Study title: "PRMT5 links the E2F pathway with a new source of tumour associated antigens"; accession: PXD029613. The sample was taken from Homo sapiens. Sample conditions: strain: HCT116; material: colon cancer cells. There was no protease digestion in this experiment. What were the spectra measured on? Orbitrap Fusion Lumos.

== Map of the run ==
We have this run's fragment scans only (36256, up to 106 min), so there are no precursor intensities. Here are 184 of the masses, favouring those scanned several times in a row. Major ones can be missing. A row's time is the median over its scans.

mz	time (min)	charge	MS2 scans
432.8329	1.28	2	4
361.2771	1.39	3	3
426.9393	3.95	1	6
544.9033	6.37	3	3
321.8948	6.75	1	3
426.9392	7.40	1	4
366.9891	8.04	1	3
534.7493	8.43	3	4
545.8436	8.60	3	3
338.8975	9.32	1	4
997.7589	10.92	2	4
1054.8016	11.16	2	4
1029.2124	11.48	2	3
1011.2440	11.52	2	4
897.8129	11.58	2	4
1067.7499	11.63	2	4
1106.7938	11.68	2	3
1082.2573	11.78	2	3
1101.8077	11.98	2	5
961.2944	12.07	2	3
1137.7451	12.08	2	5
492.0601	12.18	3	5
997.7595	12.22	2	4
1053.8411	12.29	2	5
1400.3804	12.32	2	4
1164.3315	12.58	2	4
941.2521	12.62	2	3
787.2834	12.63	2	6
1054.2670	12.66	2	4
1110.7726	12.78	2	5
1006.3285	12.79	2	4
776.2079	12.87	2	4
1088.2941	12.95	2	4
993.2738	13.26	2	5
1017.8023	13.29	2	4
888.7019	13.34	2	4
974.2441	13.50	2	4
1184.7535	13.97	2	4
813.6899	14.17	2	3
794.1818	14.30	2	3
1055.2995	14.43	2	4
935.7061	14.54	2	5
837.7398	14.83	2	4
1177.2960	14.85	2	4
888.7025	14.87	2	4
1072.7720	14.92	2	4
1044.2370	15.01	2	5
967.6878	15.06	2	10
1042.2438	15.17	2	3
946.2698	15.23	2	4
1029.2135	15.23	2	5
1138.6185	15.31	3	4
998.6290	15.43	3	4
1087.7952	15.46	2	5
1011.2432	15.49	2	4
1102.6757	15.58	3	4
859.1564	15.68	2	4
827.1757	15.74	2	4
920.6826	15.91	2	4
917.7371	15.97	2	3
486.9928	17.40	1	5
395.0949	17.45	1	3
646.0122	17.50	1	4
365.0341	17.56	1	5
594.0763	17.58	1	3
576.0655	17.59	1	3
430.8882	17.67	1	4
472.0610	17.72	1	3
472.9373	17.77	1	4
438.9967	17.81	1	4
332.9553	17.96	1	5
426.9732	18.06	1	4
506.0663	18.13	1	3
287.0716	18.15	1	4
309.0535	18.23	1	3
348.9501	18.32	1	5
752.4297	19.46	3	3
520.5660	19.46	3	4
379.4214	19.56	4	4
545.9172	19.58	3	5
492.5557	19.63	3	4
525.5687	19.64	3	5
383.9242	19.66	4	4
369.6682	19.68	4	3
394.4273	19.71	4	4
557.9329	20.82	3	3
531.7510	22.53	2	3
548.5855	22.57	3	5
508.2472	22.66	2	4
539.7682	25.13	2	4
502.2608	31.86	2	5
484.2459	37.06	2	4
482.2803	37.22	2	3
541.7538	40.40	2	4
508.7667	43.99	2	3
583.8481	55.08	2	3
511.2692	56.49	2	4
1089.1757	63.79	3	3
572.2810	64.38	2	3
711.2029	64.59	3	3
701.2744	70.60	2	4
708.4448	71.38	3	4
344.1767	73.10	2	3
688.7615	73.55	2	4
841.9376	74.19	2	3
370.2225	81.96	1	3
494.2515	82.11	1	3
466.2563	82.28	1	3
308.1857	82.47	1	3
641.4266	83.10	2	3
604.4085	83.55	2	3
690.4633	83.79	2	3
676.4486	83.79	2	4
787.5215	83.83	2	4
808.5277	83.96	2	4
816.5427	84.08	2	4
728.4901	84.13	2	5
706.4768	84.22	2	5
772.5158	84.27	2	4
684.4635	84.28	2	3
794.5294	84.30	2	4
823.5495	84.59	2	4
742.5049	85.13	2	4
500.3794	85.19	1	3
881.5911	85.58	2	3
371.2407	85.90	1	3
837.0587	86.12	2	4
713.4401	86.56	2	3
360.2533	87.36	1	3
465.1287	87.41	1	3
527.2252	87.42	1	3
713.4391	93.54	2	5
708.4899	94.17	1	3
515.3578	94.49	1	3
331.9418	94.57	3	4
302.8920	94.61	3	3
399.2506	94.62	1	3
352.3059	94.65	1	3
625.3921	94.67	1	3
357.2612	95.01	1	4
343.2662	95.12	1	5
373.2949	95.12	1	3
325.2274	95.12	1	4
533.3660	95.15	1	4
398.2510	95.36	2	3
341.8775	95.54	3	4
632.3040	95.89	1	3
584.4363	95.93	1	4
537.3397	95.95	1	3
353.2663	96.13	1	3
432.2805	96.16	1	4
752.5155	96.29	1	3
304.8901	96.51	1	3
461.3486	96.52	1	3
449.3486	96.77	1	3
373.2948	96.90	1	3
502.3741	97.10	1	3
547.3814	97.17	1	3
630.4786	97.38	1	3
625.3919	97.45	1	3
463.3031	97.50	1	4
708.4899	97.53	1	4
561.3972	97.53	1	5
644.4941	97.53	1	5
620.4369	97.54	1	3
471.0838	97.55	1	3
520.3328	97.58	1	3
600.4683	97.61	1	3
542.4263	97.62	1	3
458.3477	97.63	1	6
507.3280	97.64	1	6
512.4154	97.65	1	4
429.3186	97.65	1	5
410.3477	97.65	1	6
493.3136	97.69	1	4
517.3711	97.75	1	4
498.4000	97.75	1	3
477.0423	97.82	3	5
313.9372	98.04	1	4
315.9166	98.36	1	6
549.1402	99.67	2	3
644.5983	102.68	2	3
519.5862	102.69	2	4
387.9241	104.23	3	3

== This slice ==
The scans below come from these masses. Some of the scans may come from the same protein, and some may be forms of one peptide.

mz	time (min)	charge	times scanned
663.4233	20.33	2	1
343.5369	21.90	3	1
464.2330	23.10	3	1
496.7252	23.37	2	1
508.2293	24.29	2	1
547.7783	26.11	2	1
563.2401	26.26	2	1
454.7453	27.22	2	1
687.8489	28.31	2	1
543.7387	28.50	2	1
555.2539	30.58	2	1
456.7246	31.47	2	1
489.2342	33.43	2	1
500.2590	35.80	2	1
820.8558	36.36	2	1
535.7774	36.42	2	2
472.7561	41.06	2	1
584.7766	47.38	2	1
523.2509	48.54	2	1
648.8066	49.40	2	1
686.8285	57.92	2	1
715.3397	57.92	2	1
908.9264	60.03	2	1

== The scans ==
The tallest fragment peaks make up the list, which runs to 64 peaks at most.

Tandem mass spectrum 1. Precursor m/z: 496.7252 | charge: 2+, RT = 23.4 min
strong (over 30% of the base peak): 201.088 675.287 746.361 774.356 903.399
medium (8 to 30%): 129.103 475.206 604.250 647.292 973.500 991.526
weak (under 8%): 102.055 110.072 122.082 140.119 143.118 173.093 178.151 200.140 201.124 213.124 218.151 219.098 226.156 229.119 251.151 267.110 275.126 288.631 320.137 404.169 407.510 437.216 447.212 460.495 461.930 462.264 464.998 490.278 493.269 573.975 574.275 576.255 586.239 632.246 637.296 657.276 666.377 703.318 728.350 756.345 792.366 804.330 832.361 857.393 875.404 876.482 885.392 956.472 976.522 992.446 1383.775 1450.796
Matched peaks: 219.098 [y2]; 792.366 [y7]; 201.088 [b2]; 475.206 [b4]; 604.250 [b5]; 675.287 [b6]; 774.356 [b7]; 903.399 [b8]; 637.296 [y6-H2O]; 320.137 [b3-H2O]; 586.239 [b5-H2O]; 657.276 [b6-H2O]; 756.345 [b7-H2O]; 885.392 [b8-H2O]; 173.093 [a2]; 447.212 [a4]; 576.255 [a5]; 647.292 [a6]; 746.361 [a7]; 875.404 [a8]; 992.446 [p]; 201.124 [internal-VE-CO]; 229.119 [internal-VE]; 267.110 [internal-EH]; 275.126 [internal-HH]; 404.169 [internal-EHH]; 437.216 [internal-HEAV]; 102.055 [imm E]; 110.072 [imm H]
Peptide matches:
  AEHHEAVEA, 99%
From: Protein scribble homolog (SCRIB, Q14160)

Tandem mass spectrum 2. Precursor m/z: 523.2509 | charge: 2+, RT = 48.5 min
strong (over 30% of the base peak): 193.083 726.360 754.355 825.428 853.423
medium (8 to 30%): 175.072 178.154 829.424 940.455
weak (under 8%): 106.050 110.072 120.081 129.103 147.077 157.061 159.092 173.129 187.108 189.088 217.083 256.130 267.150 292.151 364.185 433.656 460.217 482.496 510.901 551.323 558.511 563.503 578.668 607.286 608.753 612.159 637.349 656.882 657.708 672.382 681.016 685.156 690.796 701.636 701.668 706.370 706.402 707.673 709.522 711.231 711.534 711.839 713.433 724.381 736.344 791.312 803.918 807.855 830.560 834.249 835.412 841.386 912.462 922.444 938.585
Matched peaks: 106.050 [y1]; 193.083 [y2]; 292.151 [y3]; 829.424 [y7]; 217.083 [b2]; 460.217 [b4]; 607.286 [b5]; 754.355 [b6]; 853.423 [b7]; 940.455 [b8]; 175.072 [y2-H2O]; 724.381 [y6-H2O]; 736.344 [b6-H2O]; 835.412 [b7-H2O]; 922.444 [b8-H2O]; 189.088 [a2]; 726.360 [a6]; 825.428 [a7]; 912.462 [a8]; 187.108 [internal-VS]; 120.081 [imm F]
Peptide matches:
  SESRFFVSS, 99%
From: Basigin (BSG, P35613)

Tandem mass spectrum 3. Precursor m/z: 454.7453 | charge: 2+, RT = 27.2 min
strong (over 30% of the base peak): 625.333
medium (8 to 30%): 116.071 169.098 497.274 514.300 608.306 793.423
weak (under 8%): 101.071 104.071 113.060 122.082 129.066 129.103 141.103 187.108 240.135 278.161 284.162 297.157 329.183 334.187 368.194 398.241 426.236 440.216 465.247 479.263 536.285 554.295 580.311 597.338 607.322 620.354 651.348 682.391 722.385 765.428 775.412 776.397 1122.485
Matched peaks: 116.071 [y1]; 187.108 [y2]; 284.162 [y3]; 580.311 [y6]; 651.348 [y7]; 329.183 [b3]; 426.236 [b4]; 497.274 [b5]; 625.333 [b6]; 722.385 [b7]; 793.423 [b8]; 169.098 [y2-H2O]; 240.135 [b2-H2O]; 479.263 [b5-H2O]; 607.322 [b6-H2O]; 608.306 [b6-NH3]; 775.412 [b8-H2O]; 776.397 [b8-NH3]; 398.241 [a4]; 597.338 [a6]; 765.428 [a8]; 297.157 [internal-PAQ]; 368.194 [internal-APAQ]; 465.247 [internal-PAQPA]; 101.071 [imm Q]
Peptide matches:
  KEAPAQPAP, 90%

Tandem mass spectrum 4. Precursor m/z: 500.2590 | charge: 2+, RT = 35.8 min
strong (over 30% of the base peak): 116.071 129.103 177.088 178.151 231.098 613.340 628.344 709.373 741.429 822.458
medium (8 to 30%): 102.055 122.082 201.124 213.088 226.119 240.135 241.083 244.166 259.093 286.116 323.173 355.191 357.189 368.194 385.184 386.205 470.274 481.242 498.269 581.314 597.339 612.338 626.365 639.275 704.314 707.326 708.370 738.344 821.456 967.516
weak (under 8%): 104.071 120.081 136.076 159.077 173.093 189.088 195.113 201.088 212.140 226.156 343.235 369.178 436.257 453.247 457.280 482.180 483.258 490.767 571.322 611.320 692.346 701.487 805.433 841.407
Matched peaks: 116.071 [y1]; 244.166 [y2]; 343.235 [y3]; 457.280 [y4]; 571.322 [y5]; 628.344 [y6]; 741.429 [y7]; 259.093 [b2]; 226.156 [y2-H2O]; 611.320 [y6-NH3]; 241.083 [b2-H2O]; 639.275 [b6-H2O]; 738.344 [b7-H2O]; 102.055 [a1]; 231.098 [a2]; 286.116 [internal-GNN]; 385.184 [internal-GNNV]
Peptide matches:
  EELGNNVKP, 99%
From: 2-hydroxyacyl-CoA lyase 1 (HACL1, Q9UJ83)
Likely interfering peptide: KEQPPQLSA, charge 2, m/z 499.27; its peaks: 177.088 [y2]; 386.205 [b3]; 483.258 [b4]; 612.338 [y6]; 708.370 [b6]; 821.456 [b7]

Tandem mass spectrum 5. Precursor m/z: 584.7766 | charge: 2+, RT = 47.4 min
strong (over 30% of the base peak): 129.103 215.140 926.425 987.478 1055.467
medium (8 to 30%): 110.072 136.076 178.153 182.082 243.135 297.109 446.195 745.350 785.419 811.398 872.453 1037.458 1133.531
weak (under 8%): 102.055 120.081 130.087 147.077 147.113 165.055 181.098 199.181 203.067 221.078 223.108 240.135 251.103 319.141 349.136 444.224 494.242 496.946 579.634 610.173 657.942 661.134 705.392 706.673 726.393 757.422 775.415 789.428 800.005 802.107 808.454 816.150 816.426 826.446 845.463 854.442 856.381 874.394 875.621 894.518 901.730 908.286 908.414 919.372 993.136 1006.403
Matched peaks: 182.082 [y1]; 297.109 [y2]; 811.398 [y7]; 926.425 [y8]; 1055.467 [y9]; 243.135 [b2]; 785.419 [b7]; 872.453 [b8]; 987.478 [b9]; 494.242 [b9²⁺]; 908.414 [y8-H2O]; 1037.458 [y9-H2O]; 854.442 [b8-H2O]; 215.140 [a2]; 757.422 [a7]; 203.067 [internal-SD]; 102.055 [imm E]; 136.076 [imm Y]
Peptide matches:
  LEDGRTLSDY, 99%
From: Ubiquitin-ribosomal protein eL40 fusion protein (UBA52, P62987) (or a close relative)

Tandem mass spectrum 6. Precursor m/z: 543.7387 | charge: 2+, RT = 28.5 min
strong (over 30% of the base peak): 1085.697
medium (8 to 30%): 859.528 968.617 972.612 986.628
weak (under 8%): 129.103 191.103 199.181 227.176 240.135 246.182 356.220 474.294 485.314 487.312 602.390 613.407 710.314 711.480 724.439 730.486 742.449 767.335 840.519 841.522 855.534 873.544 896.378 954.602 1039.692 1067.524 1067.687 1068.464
Matched peaks: 191.103 [y2]; 710.314 [b6]; 767.335 [b7]; 896.378 [b8]
Peptide matches:
  SEHINEGETA, 90%
From: Basigin (BSG, P35613)
Likely interfering peptide: ILEKKVEKV, charge 2, m/z 543.35; its peaks: 227.176 [b2]; 246.182 [y2]; 356.220 [b3]; 474.294 [y4]; 602.390 [y5]; 711.480 [b6]; 730.486 [y6]; 840.519 [b7]; 859.528 [y7]; 968.617 [b8]; 972.612 [y8]

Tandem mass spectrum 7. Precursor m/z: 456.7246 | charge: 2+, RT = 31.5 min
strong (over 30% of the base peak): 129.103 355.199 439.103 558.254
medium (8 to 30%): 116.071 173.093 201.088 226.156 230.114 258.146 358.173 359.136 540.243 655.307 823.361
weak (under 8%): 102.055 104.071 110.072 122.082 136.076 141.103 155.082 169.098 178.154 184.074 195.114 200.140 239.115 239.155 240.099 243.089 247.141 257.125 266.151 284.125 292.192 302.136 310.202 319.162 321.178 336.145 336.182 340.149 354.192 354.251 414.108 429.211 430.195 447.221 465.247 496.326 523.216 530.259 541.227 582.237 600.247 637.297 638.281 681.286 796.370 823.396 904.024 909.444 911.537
Matched peaks: 258.146 [y3]; 355.199 [y4]; 201.088 [b2]; 302.136 [b3]; 430.195 [b4]; 558.254 [b5]; 655.307 [b6]; 823.396 [b8]; 284.125 [b3-H2O]; 540.243 [b5-H2O]; 541.227 [b5-NH3]; 637.297 [b6-H2O]; 638.281 [b6-NH3]; 173.093 [a2]; 530.259 [a5]; 141.103 [internal-PA-CO]; 169.098 [internal-PA]; 195.114 [internal-PP]; 230.114 [internal-TQ]; 257.125 [internal-QQ]; 266.151 [internal-PPA]; 358.173 [internal-TQQ]; 102.055 [imm E]
Peptide matches:
  AETQQPPAA, 99%
From: Y-box-binding protein 1 (YBX1, P67809)

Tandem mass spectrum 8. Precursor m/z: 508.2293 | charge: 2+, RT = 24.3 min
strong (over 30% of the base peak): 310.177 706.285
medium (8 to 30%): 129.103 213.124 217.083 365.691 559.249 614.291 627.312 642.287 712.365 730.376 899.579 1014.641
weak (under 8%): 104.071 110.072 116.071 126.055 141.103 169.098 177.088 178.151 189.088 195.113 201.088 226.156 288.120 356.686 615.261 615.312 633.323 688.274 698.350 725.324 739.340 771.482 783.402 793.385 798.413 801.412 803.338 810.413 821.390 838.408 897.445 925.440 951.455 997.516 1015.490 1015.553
Matched peaks: 116.071 [y1]; 213.124 [y2]; 310.177 [y3]; 559.249 [b5]; 706.285 [b6]; 803.338 [b7]; 195.113 [y2-H2O]; 642.287 [b6-CH4SO]; 688.274 [b6-H2O]; 739.340 [b7-CH4SO]; 189.088 [internal-ES-CO]; 217.083 [internal-ES]
Peptide matches:
  REESGM[Oxidation]PPP, 99%
From: Exophilin-5 (EXPH5, Q8NEV8)

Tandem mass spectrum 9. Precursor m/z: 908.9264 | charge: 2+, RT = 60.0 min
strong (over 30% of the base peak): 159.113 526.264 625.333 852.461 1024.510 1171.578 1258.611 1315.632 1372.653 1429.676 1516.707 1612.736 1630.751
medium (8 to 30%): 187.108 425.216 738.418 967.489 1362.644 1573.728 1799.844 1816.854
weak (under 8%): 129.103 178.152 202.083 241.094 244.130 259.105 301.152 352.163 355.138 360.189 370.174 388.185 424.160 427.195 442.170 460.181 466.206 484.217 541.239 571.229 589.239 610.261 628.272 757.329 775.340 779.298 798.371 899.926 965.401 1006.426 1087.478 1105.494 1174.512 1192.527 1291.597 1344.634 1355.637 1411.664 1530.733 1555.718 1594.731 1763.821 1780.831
Matched peaks: 425.216 [y3]; 526.264 [y4]; 625.333 [y5]; 738.418 [y6]; 852.461 [y7]; 967.489 [y8]; 1024.510 [y9]; 1171.578 [y10]; 1258.611 [y11]; 1315.632 [y12]; 1372.653 [y13]; 1429.676 [y14]; 1516.707 [y15]; 1573.728 [y16]; 1630.751 [y17]; 187.108 [b2]; 244.130 [b3]; 301.152 [b4]; 388.185 [b5]; 965.401 [b12]; 1192.527 [b14]; 1291.597 [b15]; 1355.637 [y13-NH3]; 1411.664 [y14-H2O]; 1555.718 [y16-H2O]; 1612.736 [y17-H2O]; 370.174 [b5-H2O]; 427.195 [b6-H2O]; 484.217 [b7-H2O]; 541.239 [b8-H2O]; 628.272 [b9-H2O]; 775.340 [b10-H2O]; 1174.512 [b14-H2O]; 1530.733 [b17-H2O]; 159.113 [a2]; 360.189 [a5]; 899.926 [p-H2O²⁺]; 1816.854 [p]; 202.083 [internal-GGS]; 259.105 [internal-GGSG]
Peptide matches:
  SVGGSGGGSFGDNLVTRSY, 99%
From: Prelamin-A/C (LMNA, P02545)

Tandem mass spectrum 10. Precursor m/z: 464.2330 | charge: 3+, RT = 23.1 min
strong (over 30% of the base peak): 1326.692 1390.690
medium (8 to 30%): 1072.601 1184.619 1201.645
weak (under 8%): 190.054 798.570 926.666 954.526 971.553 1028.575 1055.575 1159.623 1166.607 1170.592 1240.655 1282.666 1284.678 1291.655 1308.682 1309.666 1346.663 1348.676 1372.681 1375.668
Matched peaks: 971.553 [y8]; 1072.601 [y9]; 1201.645 [y10]; 190.054 [b1]; 954.526 [y8-NH3]; 1055.575 [y9-NH3]; 1184.619 [y10-NH3]; 1390.690 [p]
Peptide matches:
  [Acetyl]-M[Oxidation]ETPSQRRATR, 90%
From: Prelamin-A/C (LMNA, P02545)

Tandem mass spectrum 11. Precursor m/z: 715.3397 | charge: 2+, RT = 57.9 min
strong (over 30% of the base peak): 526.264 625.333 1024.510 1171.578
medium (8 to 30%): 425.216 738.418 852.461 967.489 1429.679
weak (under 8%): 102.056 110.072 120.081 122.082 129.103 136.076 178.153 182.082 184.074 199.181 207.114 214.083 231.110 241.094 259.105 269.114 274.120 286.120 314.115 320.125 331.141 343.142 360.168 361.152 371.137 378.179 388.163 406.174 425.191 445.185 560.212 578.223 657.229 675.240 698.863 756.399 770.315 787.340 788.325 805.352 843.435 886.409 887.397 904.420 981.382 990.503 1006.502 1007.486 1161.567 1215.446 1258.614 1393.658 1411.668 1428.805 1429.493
Relative to scan 9, the neutral mass is about 387.17 Da lighter. Recurring here: that scan's y4, y5, y6, y7, y8, y9, y10 and y11. Moved by the same mass: scan 9's b12 to 578.223 (b7 here), b14 to 805.352 (b9 here), b15 to 904.420 (b10 here).
Matched peaks: 182.082 [y1]; 269.114 [y2]; 425.216 [y3]; 526.264 [y4]; 625.333 [y5]; 738.418 [y6]; 852.461 [y7]; 967.489 [y8]; 1024.510 [y9]; 1171.578 [y10]; 1258.614 [y11]; 259.105 [b4]; 406.174 [b5]; 578.223 [b7]; 805.352 [b9]; 904.420 [b10]; 1161.567 [b12]; 1006.502 [y9-H2O]; 1007.486 [y9-NH3]; 241.094 [b4-H2O]; 388.163 [b5-H2O]; 445.185 [b6-H2O]; 560.212 [b7-H2O]; 675.240 [b8-NH3]; 787.340 [b9-H2O]; 788.325 [b9-NH3]; 886.409 [b10-H2O]; 887.397 [b10-NH3]; 231.110 [a4]; 378.179 [a5]; 1429.679 [p]; 320.125 [internal-FGD]; 120.081 [imm F]; 136.076 [imm Y]
Peptide matches:
  GGGSFGDNLVTRSY, 99%
From: Prelamin-A/C (LMNA, P02545)

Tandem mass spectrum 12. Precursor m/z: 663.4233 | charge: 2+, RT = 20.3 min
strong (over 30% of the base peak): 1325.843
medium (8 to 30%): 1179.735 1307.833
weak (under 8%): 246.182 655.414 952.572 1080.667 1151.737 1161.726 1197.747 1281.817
Matched peaks: 246.182 [y2]; 952.572 [b8]; 1080.667 [b9]; 1179.735 [b10]; 1161.726 [b10-H2O]; 1151.737 [a10]; 1325.843 [p]
Peptide matches:
  TNNLRPKKKVK, 85%
From: Ubiquitin-ribosomal protein eL40 fusion protein (UBA52, P62987)

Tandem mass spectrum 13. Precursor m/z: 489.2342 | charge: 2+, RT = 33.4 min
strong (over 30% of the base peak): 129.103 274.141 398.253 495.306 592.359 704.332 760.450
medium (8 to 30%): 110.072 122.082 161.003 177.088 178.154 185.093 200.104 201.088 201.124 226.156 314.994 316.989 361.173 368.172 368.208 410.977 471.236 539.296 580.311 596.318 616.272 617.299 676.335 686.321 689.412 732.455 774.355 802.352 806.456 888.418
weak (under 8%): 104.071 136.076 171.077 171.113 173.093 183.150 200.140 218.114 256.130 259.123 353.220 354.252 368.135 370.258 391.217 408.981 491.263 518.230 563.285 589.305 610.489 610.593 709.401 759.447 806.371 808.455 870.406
Matched peaks: 177.088 [y2]; 274.141 [y3]; 361.173 [y4]; 518.230 [b4]; 617.299 [b5]; 704.332 [b6]; 888.418 [b8]; 256.130 [y3-H2O]; 686.321 [b6-H2O]; 870.406 [b8-H2O]; 589.305 [a5]; 676.335 [a6]
Peptide matches:
  KEMEVSPSA, 99%
From: Huntingtin (HTT, P42858)
Likely interfering peptide: RLQPPPAQA, charge 2, m/z 489.28; its peaks: 218.114 [y2]; 398.253 [b3]; 495.306 [b4]; 580.311 [y6]; 592.359 [b5]; 689.412 [b6]; 760.450 [b7]

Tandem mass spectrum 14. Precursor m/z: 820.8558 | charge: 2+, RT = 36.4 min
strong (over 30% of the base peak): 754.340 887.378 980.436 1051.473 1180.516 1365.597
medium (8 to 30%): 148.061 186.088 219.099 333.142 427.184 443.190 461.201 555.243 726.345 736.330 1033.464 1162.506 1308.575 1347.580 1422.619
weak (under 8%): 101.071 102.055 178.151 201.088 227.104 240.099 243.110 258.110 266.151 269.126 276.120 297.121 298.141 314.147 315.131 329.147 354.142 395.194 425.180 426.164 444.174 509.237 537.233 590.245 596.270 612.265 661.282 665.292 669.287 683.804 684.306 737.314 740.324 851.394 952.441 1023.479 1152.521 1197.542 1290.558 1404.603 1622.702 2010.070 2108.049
Matched peaks: 148.061 [y1]; 219.099 [y2]; 276.120 [y3]; 333.142 [y4]; 461.201 [y5]; 590.245 [y6]; 661.282 [y7]; 887.378 [y9]; 266.151 [b3]; 395.194 [b4]; 509.237 [b5]; 596.270 [b6]; 754.340 [b8]; 851.394 [b9]; 980.436 [b10]; 1051.473 [b11]; 1180.516 [b12]; 1308.575 [b13]; 1365.597 [b14]; 1422.619 [b15]; 201.088 [y2-H2O]; 258.110 [y3-H2O]; 315.131 [y4-H2O]; 443.190 [y5-H2O]; 444.174 [y5-NH3]; 665.292 [b7-H2O]; 736.330 [b8-H2O]; 737.314 [b8-NH3]; 1033.464 [b11-H2O]; 1162.506 [b12-H2O]; 1290.558 [b13-H2O]; 1347.580 [b14-H2O]; 1404.603 [b15-H2O]; 726.345 [a8]; 952.441 [a10]; 1023.479 [a11]; 1152.521 [a12]; 186.088 [internal-QG]; 227.104 [internal-PE]; 243.110 [internal-QGG]; 298.141 [internal-PAE]; 314.147 [internal-QGGA]; 329.147 [internal-AEQ]; 427.184 [internal-PEAE]; 555.243 [internal-PEAEQ]; 612.265 [internal-PEAEQG]; 101.071 [imm Q]; 102.055 [imm E]
Peptide matches:
  PPAENSSAPEAEQGGAE, 99%
From: Y-box-binding protein 1 (YBX1, P67809)

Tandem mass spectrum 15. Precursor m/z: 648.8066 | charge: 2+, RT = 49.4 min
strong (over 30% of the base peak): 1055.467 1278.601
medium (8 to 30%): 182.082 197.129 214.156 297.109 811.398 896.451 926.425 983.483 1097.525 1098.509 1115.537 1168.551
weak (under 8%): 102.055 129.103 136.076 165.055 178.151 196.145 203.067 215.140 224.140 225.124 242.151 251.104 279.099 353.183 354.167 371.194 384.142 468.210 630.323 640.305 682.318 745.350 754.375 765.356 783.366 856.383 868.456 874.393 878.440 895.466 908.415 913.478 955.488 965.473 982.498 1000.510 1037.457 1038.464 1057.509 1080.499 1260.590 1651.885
Against scan 5, this peptide measures about 128.06 Da heavier. Shared peaks include that scan's y1, y2, y7, y8 and y9. Moved by the same mass: that scan's b2 to 371.194 (b3 here), b7 to 913.478 (b8 here), b8 to 1000.510 (b9 here), b9 to 1115.537 (b10 here).
Matched peaks: 182.082 [y1]; 297.109 [y2]; 384.142 [y3]; 754.375 [y6]; 811.398 [y7]; 926.425 [y8]; 1055.467 [y9]; 1168.551 [y10]; 242.151 [b2]; 371.194 [b3]; 913.478 [b8]; 1000.510 [b9]; 1115.537 [b10]; 279.099 [y2-H2O]; 908.415 [y8-H2O]; 1037.457 [y9-H2O]; 224.140 [b2-H2O]; 225.124 [b2-NH3]; 353.183 [b3-H2O]; 354.167 [b3-NH3]; 468.210 [b4-H2O]; 682.318 [b6-NH3]; 783.366 [b7-NH3]; 895.466 [b8-H2O]; 896.451 [b8-NH3]; 982.498 [b9-H2O]; 983.483 [b9-NH3]; 1097.525 [b10-H2O]; 1098.509 [b10-NH3]; 214.156 [a2]; 197.129 [internal-TL-H2O]; 203.067 [internal-SD]; 215.140 [internal-TL]; 102.055 [imm E]; 136.076 [imm Y]
Peptide matches:
  QLEDGRTLSDY, 99%
From: Ubiquitin-ribosomal protein eL40 fusion protein (UBA52, P62987) (or a close relative)

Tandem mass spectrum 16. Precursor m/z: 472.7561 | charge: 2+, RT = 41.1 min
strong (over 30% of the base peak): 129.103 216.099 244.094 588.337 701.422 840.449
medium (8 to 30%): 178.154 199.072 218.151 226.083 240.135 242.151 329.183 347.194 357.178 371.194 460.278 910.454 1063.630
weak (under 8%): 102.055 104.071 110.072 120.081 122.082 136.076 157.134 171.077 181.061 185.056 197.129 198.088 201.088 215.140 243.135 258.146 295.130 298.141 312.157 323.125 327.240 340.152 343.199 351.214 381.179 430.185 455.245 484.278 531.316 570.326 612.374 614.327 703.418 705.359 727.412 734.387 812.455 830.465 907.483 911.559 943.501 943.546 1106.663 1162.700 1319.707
Matched peaks: 218.151 [y2]; 347.194 [y3]; 460.278 [y4]; 531.316 [y5]; 588.337 [y6]; 701.422 [y7]; 351.214 [y7²⁺]; 830.465 [y8]; 244.094 [b2]; 357.178 [b3]; 570.326 [y6-H2O]; 812.455 [y8-H2O]; 226.083 [b2-H2O]; 340.152 [b3-NH3]; 216.099 [a2]; 329.183 [a3]; 215.140 [internal-EI-CO]; 240.135 [internal-EK-H2O]; 242.151 [internal-IGA]; 243.135 [internal-EI]; 258.146 [internal-EK]; 371.194 [internal-EIGA]; 102.055 [imm E]
Peptide matches:
  NEIGAIEKA, 99%
From: Growth hormone-inducible transmembrane protein (GHITM, Q9H3K2)

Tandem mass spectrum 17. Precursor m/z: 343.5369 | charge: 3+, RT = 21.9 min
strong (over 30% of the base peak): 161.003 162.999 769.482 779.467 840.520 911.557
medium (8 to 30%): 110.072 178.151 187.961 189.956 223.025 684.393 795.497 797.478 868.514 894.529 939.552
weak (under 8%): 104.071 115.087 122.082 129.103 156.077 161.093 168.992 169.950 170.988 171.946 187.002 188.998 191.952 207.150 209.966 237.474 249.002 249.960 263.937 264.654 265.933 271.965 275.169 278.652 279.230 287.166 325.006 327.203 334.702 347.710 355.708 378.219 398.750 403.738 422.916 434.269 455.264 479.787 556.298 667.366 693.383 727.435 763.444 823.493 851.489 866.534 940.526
Matched peaks: 161.093 [y2]; 556.298 [b4]; 278.652 [b4²⁺]; 684.393 [b5]; 797.478 [b6]; 868.514 [b7]; 939.552 [b8]; 327.203 [y4-H2O]; 667.366 [b5-NH3]; 779.467 [b6-H2O]; 851.489 [b7-NH3]; 769.482 [a6]; 840.520 [a7]; 911.557 [a8]
Peptide matches:
  RERNKIAAA, 50%
  RERNKLAAA, 50%
The sequence fits with Ile and with Leu.
From: Cyclic AMP-dependent transcription factor ATF-3 (ATF3, P18847) (or a close relative)

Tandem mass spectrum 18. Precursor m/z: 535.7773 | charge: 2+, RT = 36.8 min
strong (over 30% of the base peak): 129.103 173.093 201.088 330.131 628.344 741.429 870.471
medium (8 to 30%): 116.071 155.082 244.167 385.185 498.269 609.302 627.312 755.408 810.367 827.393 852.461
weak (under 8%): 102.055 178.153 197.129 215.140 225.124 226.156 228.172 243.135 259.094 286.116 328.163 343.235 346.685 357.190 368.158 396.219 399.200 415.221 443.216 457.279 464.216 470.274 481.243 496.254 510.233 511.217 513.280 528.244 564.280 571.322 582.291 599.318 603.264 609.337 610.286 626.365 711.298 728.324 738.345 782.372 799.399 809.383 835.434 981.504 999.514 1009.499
Relative to scan 4, this peptide measures about 71.04 Da heavier. Recurring here: scan 4's y1, y2, y3, y4, y5, y6 and y7. Shifted by that mass: that scan's b2 to 330.131 (b3 here).
Matched peaks: 116.071 [y1]; 244.167 [y2]; 343.235 [y3]; 457.279 [y4]; 571.322 [y5]; 628.344 [y6]; 741.429 [y7]; 870.471 [y8]; 999.514 [y9]; 201.088 [b2]; 330.131 [b3]; 443.216 [b4]; 728.324 [b7]; 827.393 [b8]; 226.156 [y2-H2O]; 852.461 [y8-H2O]; 981.504 [y9-H2O]; 711.298 [b7-NH3]; 809.383 [b8-H2O]; 810.367 [b8-NH3]; 173.093 [a2]; 415.221 [a4]; 799.399 [a8]; 215.140 [internal-EL-CO]; 225.124 [internal-EL-H2O]; 228.172 [internal-VK]; 243.135 [internal-EL]; 259.094 [internal-EE]; 286.116 [internal-GNN]; 328.163 [internal-NNV]; 385.185 [internal-GNNV]; 399.200 [internal-LGNN]; 102.055 [imm E]
Peptide matches:
  AEELGNNVKP, 99%
From: 2-hydroxyacyl-CoA lyase 1 (HACL1, Q9UJ83)

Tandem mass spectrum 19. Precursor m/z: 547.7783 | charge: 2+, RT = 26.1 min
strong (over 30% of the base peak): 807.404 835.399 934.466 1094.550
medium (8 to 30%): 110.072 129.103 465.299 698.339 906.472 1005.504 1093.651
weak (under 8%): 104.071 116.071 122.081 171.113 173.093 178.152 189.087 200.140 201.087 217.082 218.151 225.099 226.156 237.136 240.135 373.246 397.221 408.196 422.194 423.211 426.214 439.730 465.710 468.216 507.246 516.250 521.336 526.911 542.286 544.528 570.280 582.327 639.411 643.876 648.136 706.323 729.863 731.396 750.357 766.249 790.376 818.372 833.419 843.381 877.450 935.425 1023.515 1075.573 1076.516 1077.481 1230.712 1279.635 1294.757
Matched peaks: 397.221 [y4]; 423.211 [b3]; 570.280 [b4]; 698.339 [b5]; 835.399 [b6]; 934.466 [b7]; 1005.504 [b8]; 818.372 [b6-NH3]; 542.286 [a4]; 807.404 [a6]; 906.472 [a7]; 1094.550 [p]; 110.072 [imm H]
Peptide matches:
  REHFQHVAA, 99%
From: Activity-dependent neuroprotector homeobox protein (ADNP, Q9H2P0)

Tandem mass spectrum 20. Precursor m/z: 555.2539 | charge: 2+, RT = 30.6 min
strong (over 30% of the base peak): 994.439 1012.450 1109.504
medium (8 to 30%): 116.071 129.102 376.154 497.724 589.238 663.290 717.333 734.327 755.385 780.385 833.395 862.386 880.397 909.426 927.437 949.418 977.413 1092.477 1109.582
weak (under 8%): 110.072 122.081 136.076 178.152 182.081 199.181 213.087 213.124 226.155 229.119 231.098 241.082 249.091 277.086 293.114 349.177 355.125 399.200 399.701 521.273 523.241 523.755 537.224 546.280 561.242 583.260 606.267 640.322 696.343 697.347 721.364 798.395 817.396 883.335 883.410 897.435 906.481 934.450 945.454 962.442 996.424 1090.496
Matched peaks: 116.071 [y1]; 521.273 [y4]; 755.385 [y6]; 241.082 [b2]; 355.125 [b3]; 589.238 [b5]; 717.333 [b6]; 880.397 [b7]; 994.439 [b8]; 497.724 [b8²⁺]; 376.154 [y3-NH3]; 862.386 [b7-H2O]; 977.413 [b8-NH3]; 213.087 [a2]; 561.242 [a5]; 1109.504 [p]; 640.322 [internal-PHKYN]; 110.072 [imm H]; 136.076 [imm Y]
Peptide matches:
  [Gln->pyro-Glu]-QENPHKYNP, 99%
From: Zinc finger protein 354B (ZNF354B, Q96LW1)

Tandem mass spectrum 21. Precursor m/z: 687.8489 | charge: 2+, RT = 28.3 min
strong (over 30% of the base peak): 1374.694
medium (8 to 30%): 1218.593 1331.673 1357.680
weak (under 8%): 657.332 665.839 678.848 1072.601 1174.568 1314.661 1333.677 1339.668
Matched peaks: 1072.601 [y9]; 678.848 [p-H2O²⁺]; 1374.694 [p]
Peptide matches:
  [Acetyl]-METPSQRRATR, 60%
From: Prelamin-A/C (LMNA, P02545), if the peptide is right

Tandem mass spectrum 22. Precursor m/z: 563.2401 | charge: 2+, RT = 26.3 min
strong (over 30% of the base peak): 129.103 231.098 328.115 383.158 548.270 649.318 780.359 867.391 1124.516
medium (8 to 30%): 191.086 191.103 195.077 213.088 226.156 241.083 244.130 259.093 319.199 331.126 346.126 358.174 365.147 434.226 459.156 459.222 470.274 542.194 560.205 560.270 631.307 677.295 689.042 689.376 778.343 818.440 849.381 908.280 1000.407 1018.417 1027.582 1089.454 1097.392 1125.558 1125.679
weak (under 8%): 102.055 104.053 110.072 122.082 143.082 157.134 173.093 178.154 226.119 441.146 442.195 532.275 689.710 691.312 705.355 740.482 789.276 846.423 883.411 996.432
Matched peaks: 191.103 [y2]; 319.199 [y3]; 434.226 [y4]; 548.270 [y5]; 649.318 [y6]; 780.359 [y7]; 867.391 [y8]; 996.432 [y9]; 259.093 [b2]; 346.126 [b3]; 173.093 [y2-H2O]; 631.307 [y6-H2O]; 849.381 [y8-H2O]; 241.083 [b2-H2O]; 328.115 [b3-H2O]; 459.156 [b4-H2O]; 560.205 [b5-H2O]; 789.276 [b7-H2O]; 1018.417 [b9-H2O]; 102.055 [a1]; 231.098 [a2]; 244.130 [internal-DK]; 331.126 [internal-TND]; 358.174 [internal-NDK]; 459.222 [internal-TNDK]; 104.053 [imm M]
Peptide matches:
  EESMTNDKTA, 99%
From: Proliferation marker protein Ki-67 (MKI67, P46013)

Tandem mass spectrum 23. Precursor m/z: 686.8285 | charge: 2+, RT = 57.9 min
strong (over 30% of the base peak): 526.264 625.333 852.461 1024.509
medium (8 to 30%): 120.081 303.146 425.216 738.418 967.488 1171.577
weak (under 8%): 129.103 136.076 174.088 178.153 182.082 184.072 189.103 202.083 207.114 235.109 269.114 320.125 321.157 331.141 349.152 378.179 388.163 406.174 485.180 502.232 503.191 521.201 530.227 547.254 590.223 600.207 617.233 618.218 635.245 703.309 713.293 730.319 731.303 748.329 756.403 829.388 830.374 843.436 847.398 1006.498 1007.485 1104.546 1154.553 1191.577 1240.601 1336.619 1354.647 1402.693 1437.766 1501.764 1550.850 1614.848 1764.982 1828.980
Relative to scan 11, this peptide measures about 57.02 Da lighter. Shared peaks include that scan's y3, y4, y5, y6, y7, y8, y9 and y10. Moved by the same mass: scan 11's b4 to 202.083 (b3 here), b5 to 349.152 (b4 here), b7 to 521.201 (b6 here), b9 to 748.329 (b8 here), b10 to 847.398 (b9 here).
Matched peaks: 182.082 [y1]; 269.114 [y2]; 425.216 [y3]; 526.264 [y4]; 625.333 [y5]; 738.418 [y6]; 852.461 [y7]; 967.488 [y8]; 1024.509 [y9]; 1171.577 [y10]; 202.083 [b3]; 349.152 [b4]; 406.174 [b5]; 521.201 [b6]; 635.245 [b7]; 748.329 [b8]; 847.398 [b9]; 1104.546 [b11]; 1191.577 [b12]; 1006.498 [y9-H2O]; 1007.485 [y9-NH3]; 1154.553 [y10-NH3]; 1240.601 [y11-H2O]; 184.072 [b3-H2O]; 331.141 [b4-H2O]; 388.163 [b5-H2O]; 503.191 [b6-H2O]; 617.233 [b7-H2O]; 618.218 [b7-NH3]; 730.319 [b8-H2O]; 731.303 [b8-NH3]; 829.388 [b9-H2O]; 830.374 [b9-NH3]; 174.088 [a3]; 321.157 [a4]; 378.179 [a5]; 207.114 [internal-SF-CO]; 235.109 [internal-SF]; 320.125 [internal-FGD]; 120.081 [imm F]; 136.076 [imm Y]
Peptide matches:
  GGSFGDNLVTRSY, 99%
From: Prelamin-A/C (LMNA, P02545)

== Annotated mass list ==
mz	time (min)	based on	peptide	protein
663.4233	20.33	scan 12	TNNLRPKKKVK	UBA52
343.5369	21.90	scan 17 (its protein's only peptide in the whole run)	RERNKIAAA (I or L uncertain)	ATF3 (or a close relative) (rests on one peptide)
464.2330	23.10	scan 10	[Acetyl]-M[Oxidation]ETPSQRRATR	LMNA
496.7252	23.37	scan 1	AEHHEAVEA	SCRIB
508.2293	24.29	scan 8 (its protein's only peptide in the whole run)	REESGM[Oxidation]PPP	EXPH5 (rests on one peptide)
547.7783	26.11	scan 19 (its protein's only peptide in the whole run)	REHFQHVAA	ADNP (rests on one peptide)
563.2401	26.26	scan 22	EESMTNDKTA	MKI67
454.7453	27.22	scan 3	KEAPAQPAP	-
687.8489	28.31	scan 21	[Acetyl]-METPSQRRATR (uncertain)	LMNA, if the peptide is right
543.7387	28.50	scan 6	SEHINEGETA	BSG
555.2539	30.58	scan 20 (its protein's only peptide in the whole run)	[Gln->pyro-Glu]-QENPHKYNP	ZNF354B (rests on one peptide)
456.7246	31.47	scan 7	AETQQPPAA	YBX1
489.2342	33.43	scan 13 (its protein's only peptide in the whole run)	KEMEVSPSA	HTT (rests on one peptide)
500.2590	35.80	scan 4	EELGNNVKP	HACL1
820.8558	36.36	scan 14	PPAENSSAPEAEQGGAE	YBX1
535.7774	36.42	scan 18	AEELGNNVKP	HACL1
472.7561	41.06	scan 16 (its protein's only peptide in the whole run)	NEIGAIEKA	GHITM (rests on one peptide)
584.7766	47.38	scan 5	LEDGRTLSDY	UBA52 (or a close relative)
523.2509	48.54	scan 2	SESRFFVSS	BSG
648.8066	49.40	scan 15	QLEDGRTLSDY	UBA52 (or a close relative)
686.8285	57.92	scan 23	GGSFGDNLVTRSY	LMNA
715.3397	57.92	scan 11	GGGSFGDNLVTRSY	LMNA
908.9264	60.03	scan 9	SVGGSGGGSFGDNLVTRSY	LMNA

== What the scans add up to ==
- Scans 2 and 6: 2 peptides of Basigin (BSG, P35613). These scans cover residues 229-238 and 270-278 of its 385 residues.
- Scans 4 and 18: 2 peptides of 2-hydroxyacyl-CoA lyase 1 (HACL1, Q9UJ83). These scans cover residues 308-317 of its 578 residues.
- Scans 5, 12 and 15: 3 peptides of Ubiquitin-ribosomal protein eL40 fusion protein (UBA52, P62987). These scans cover residues 49-59 and 118-128 of its 128 residues. 2 of the peptides could also come from a close relative.
- Scans 7 and 14: 2 peptides of Y-box-binding protein 1 (YBX1, P67809). These scans cover residues 5-13 and 308-324 of its 324 residues.
- Scans 9, 10, 11 and 23: 4 peptides of Prelamin-A/C (LMNA, P02545). These scans cover residues 1-11 and 628-646 of its 664 residues. Scan 21 may belong here too.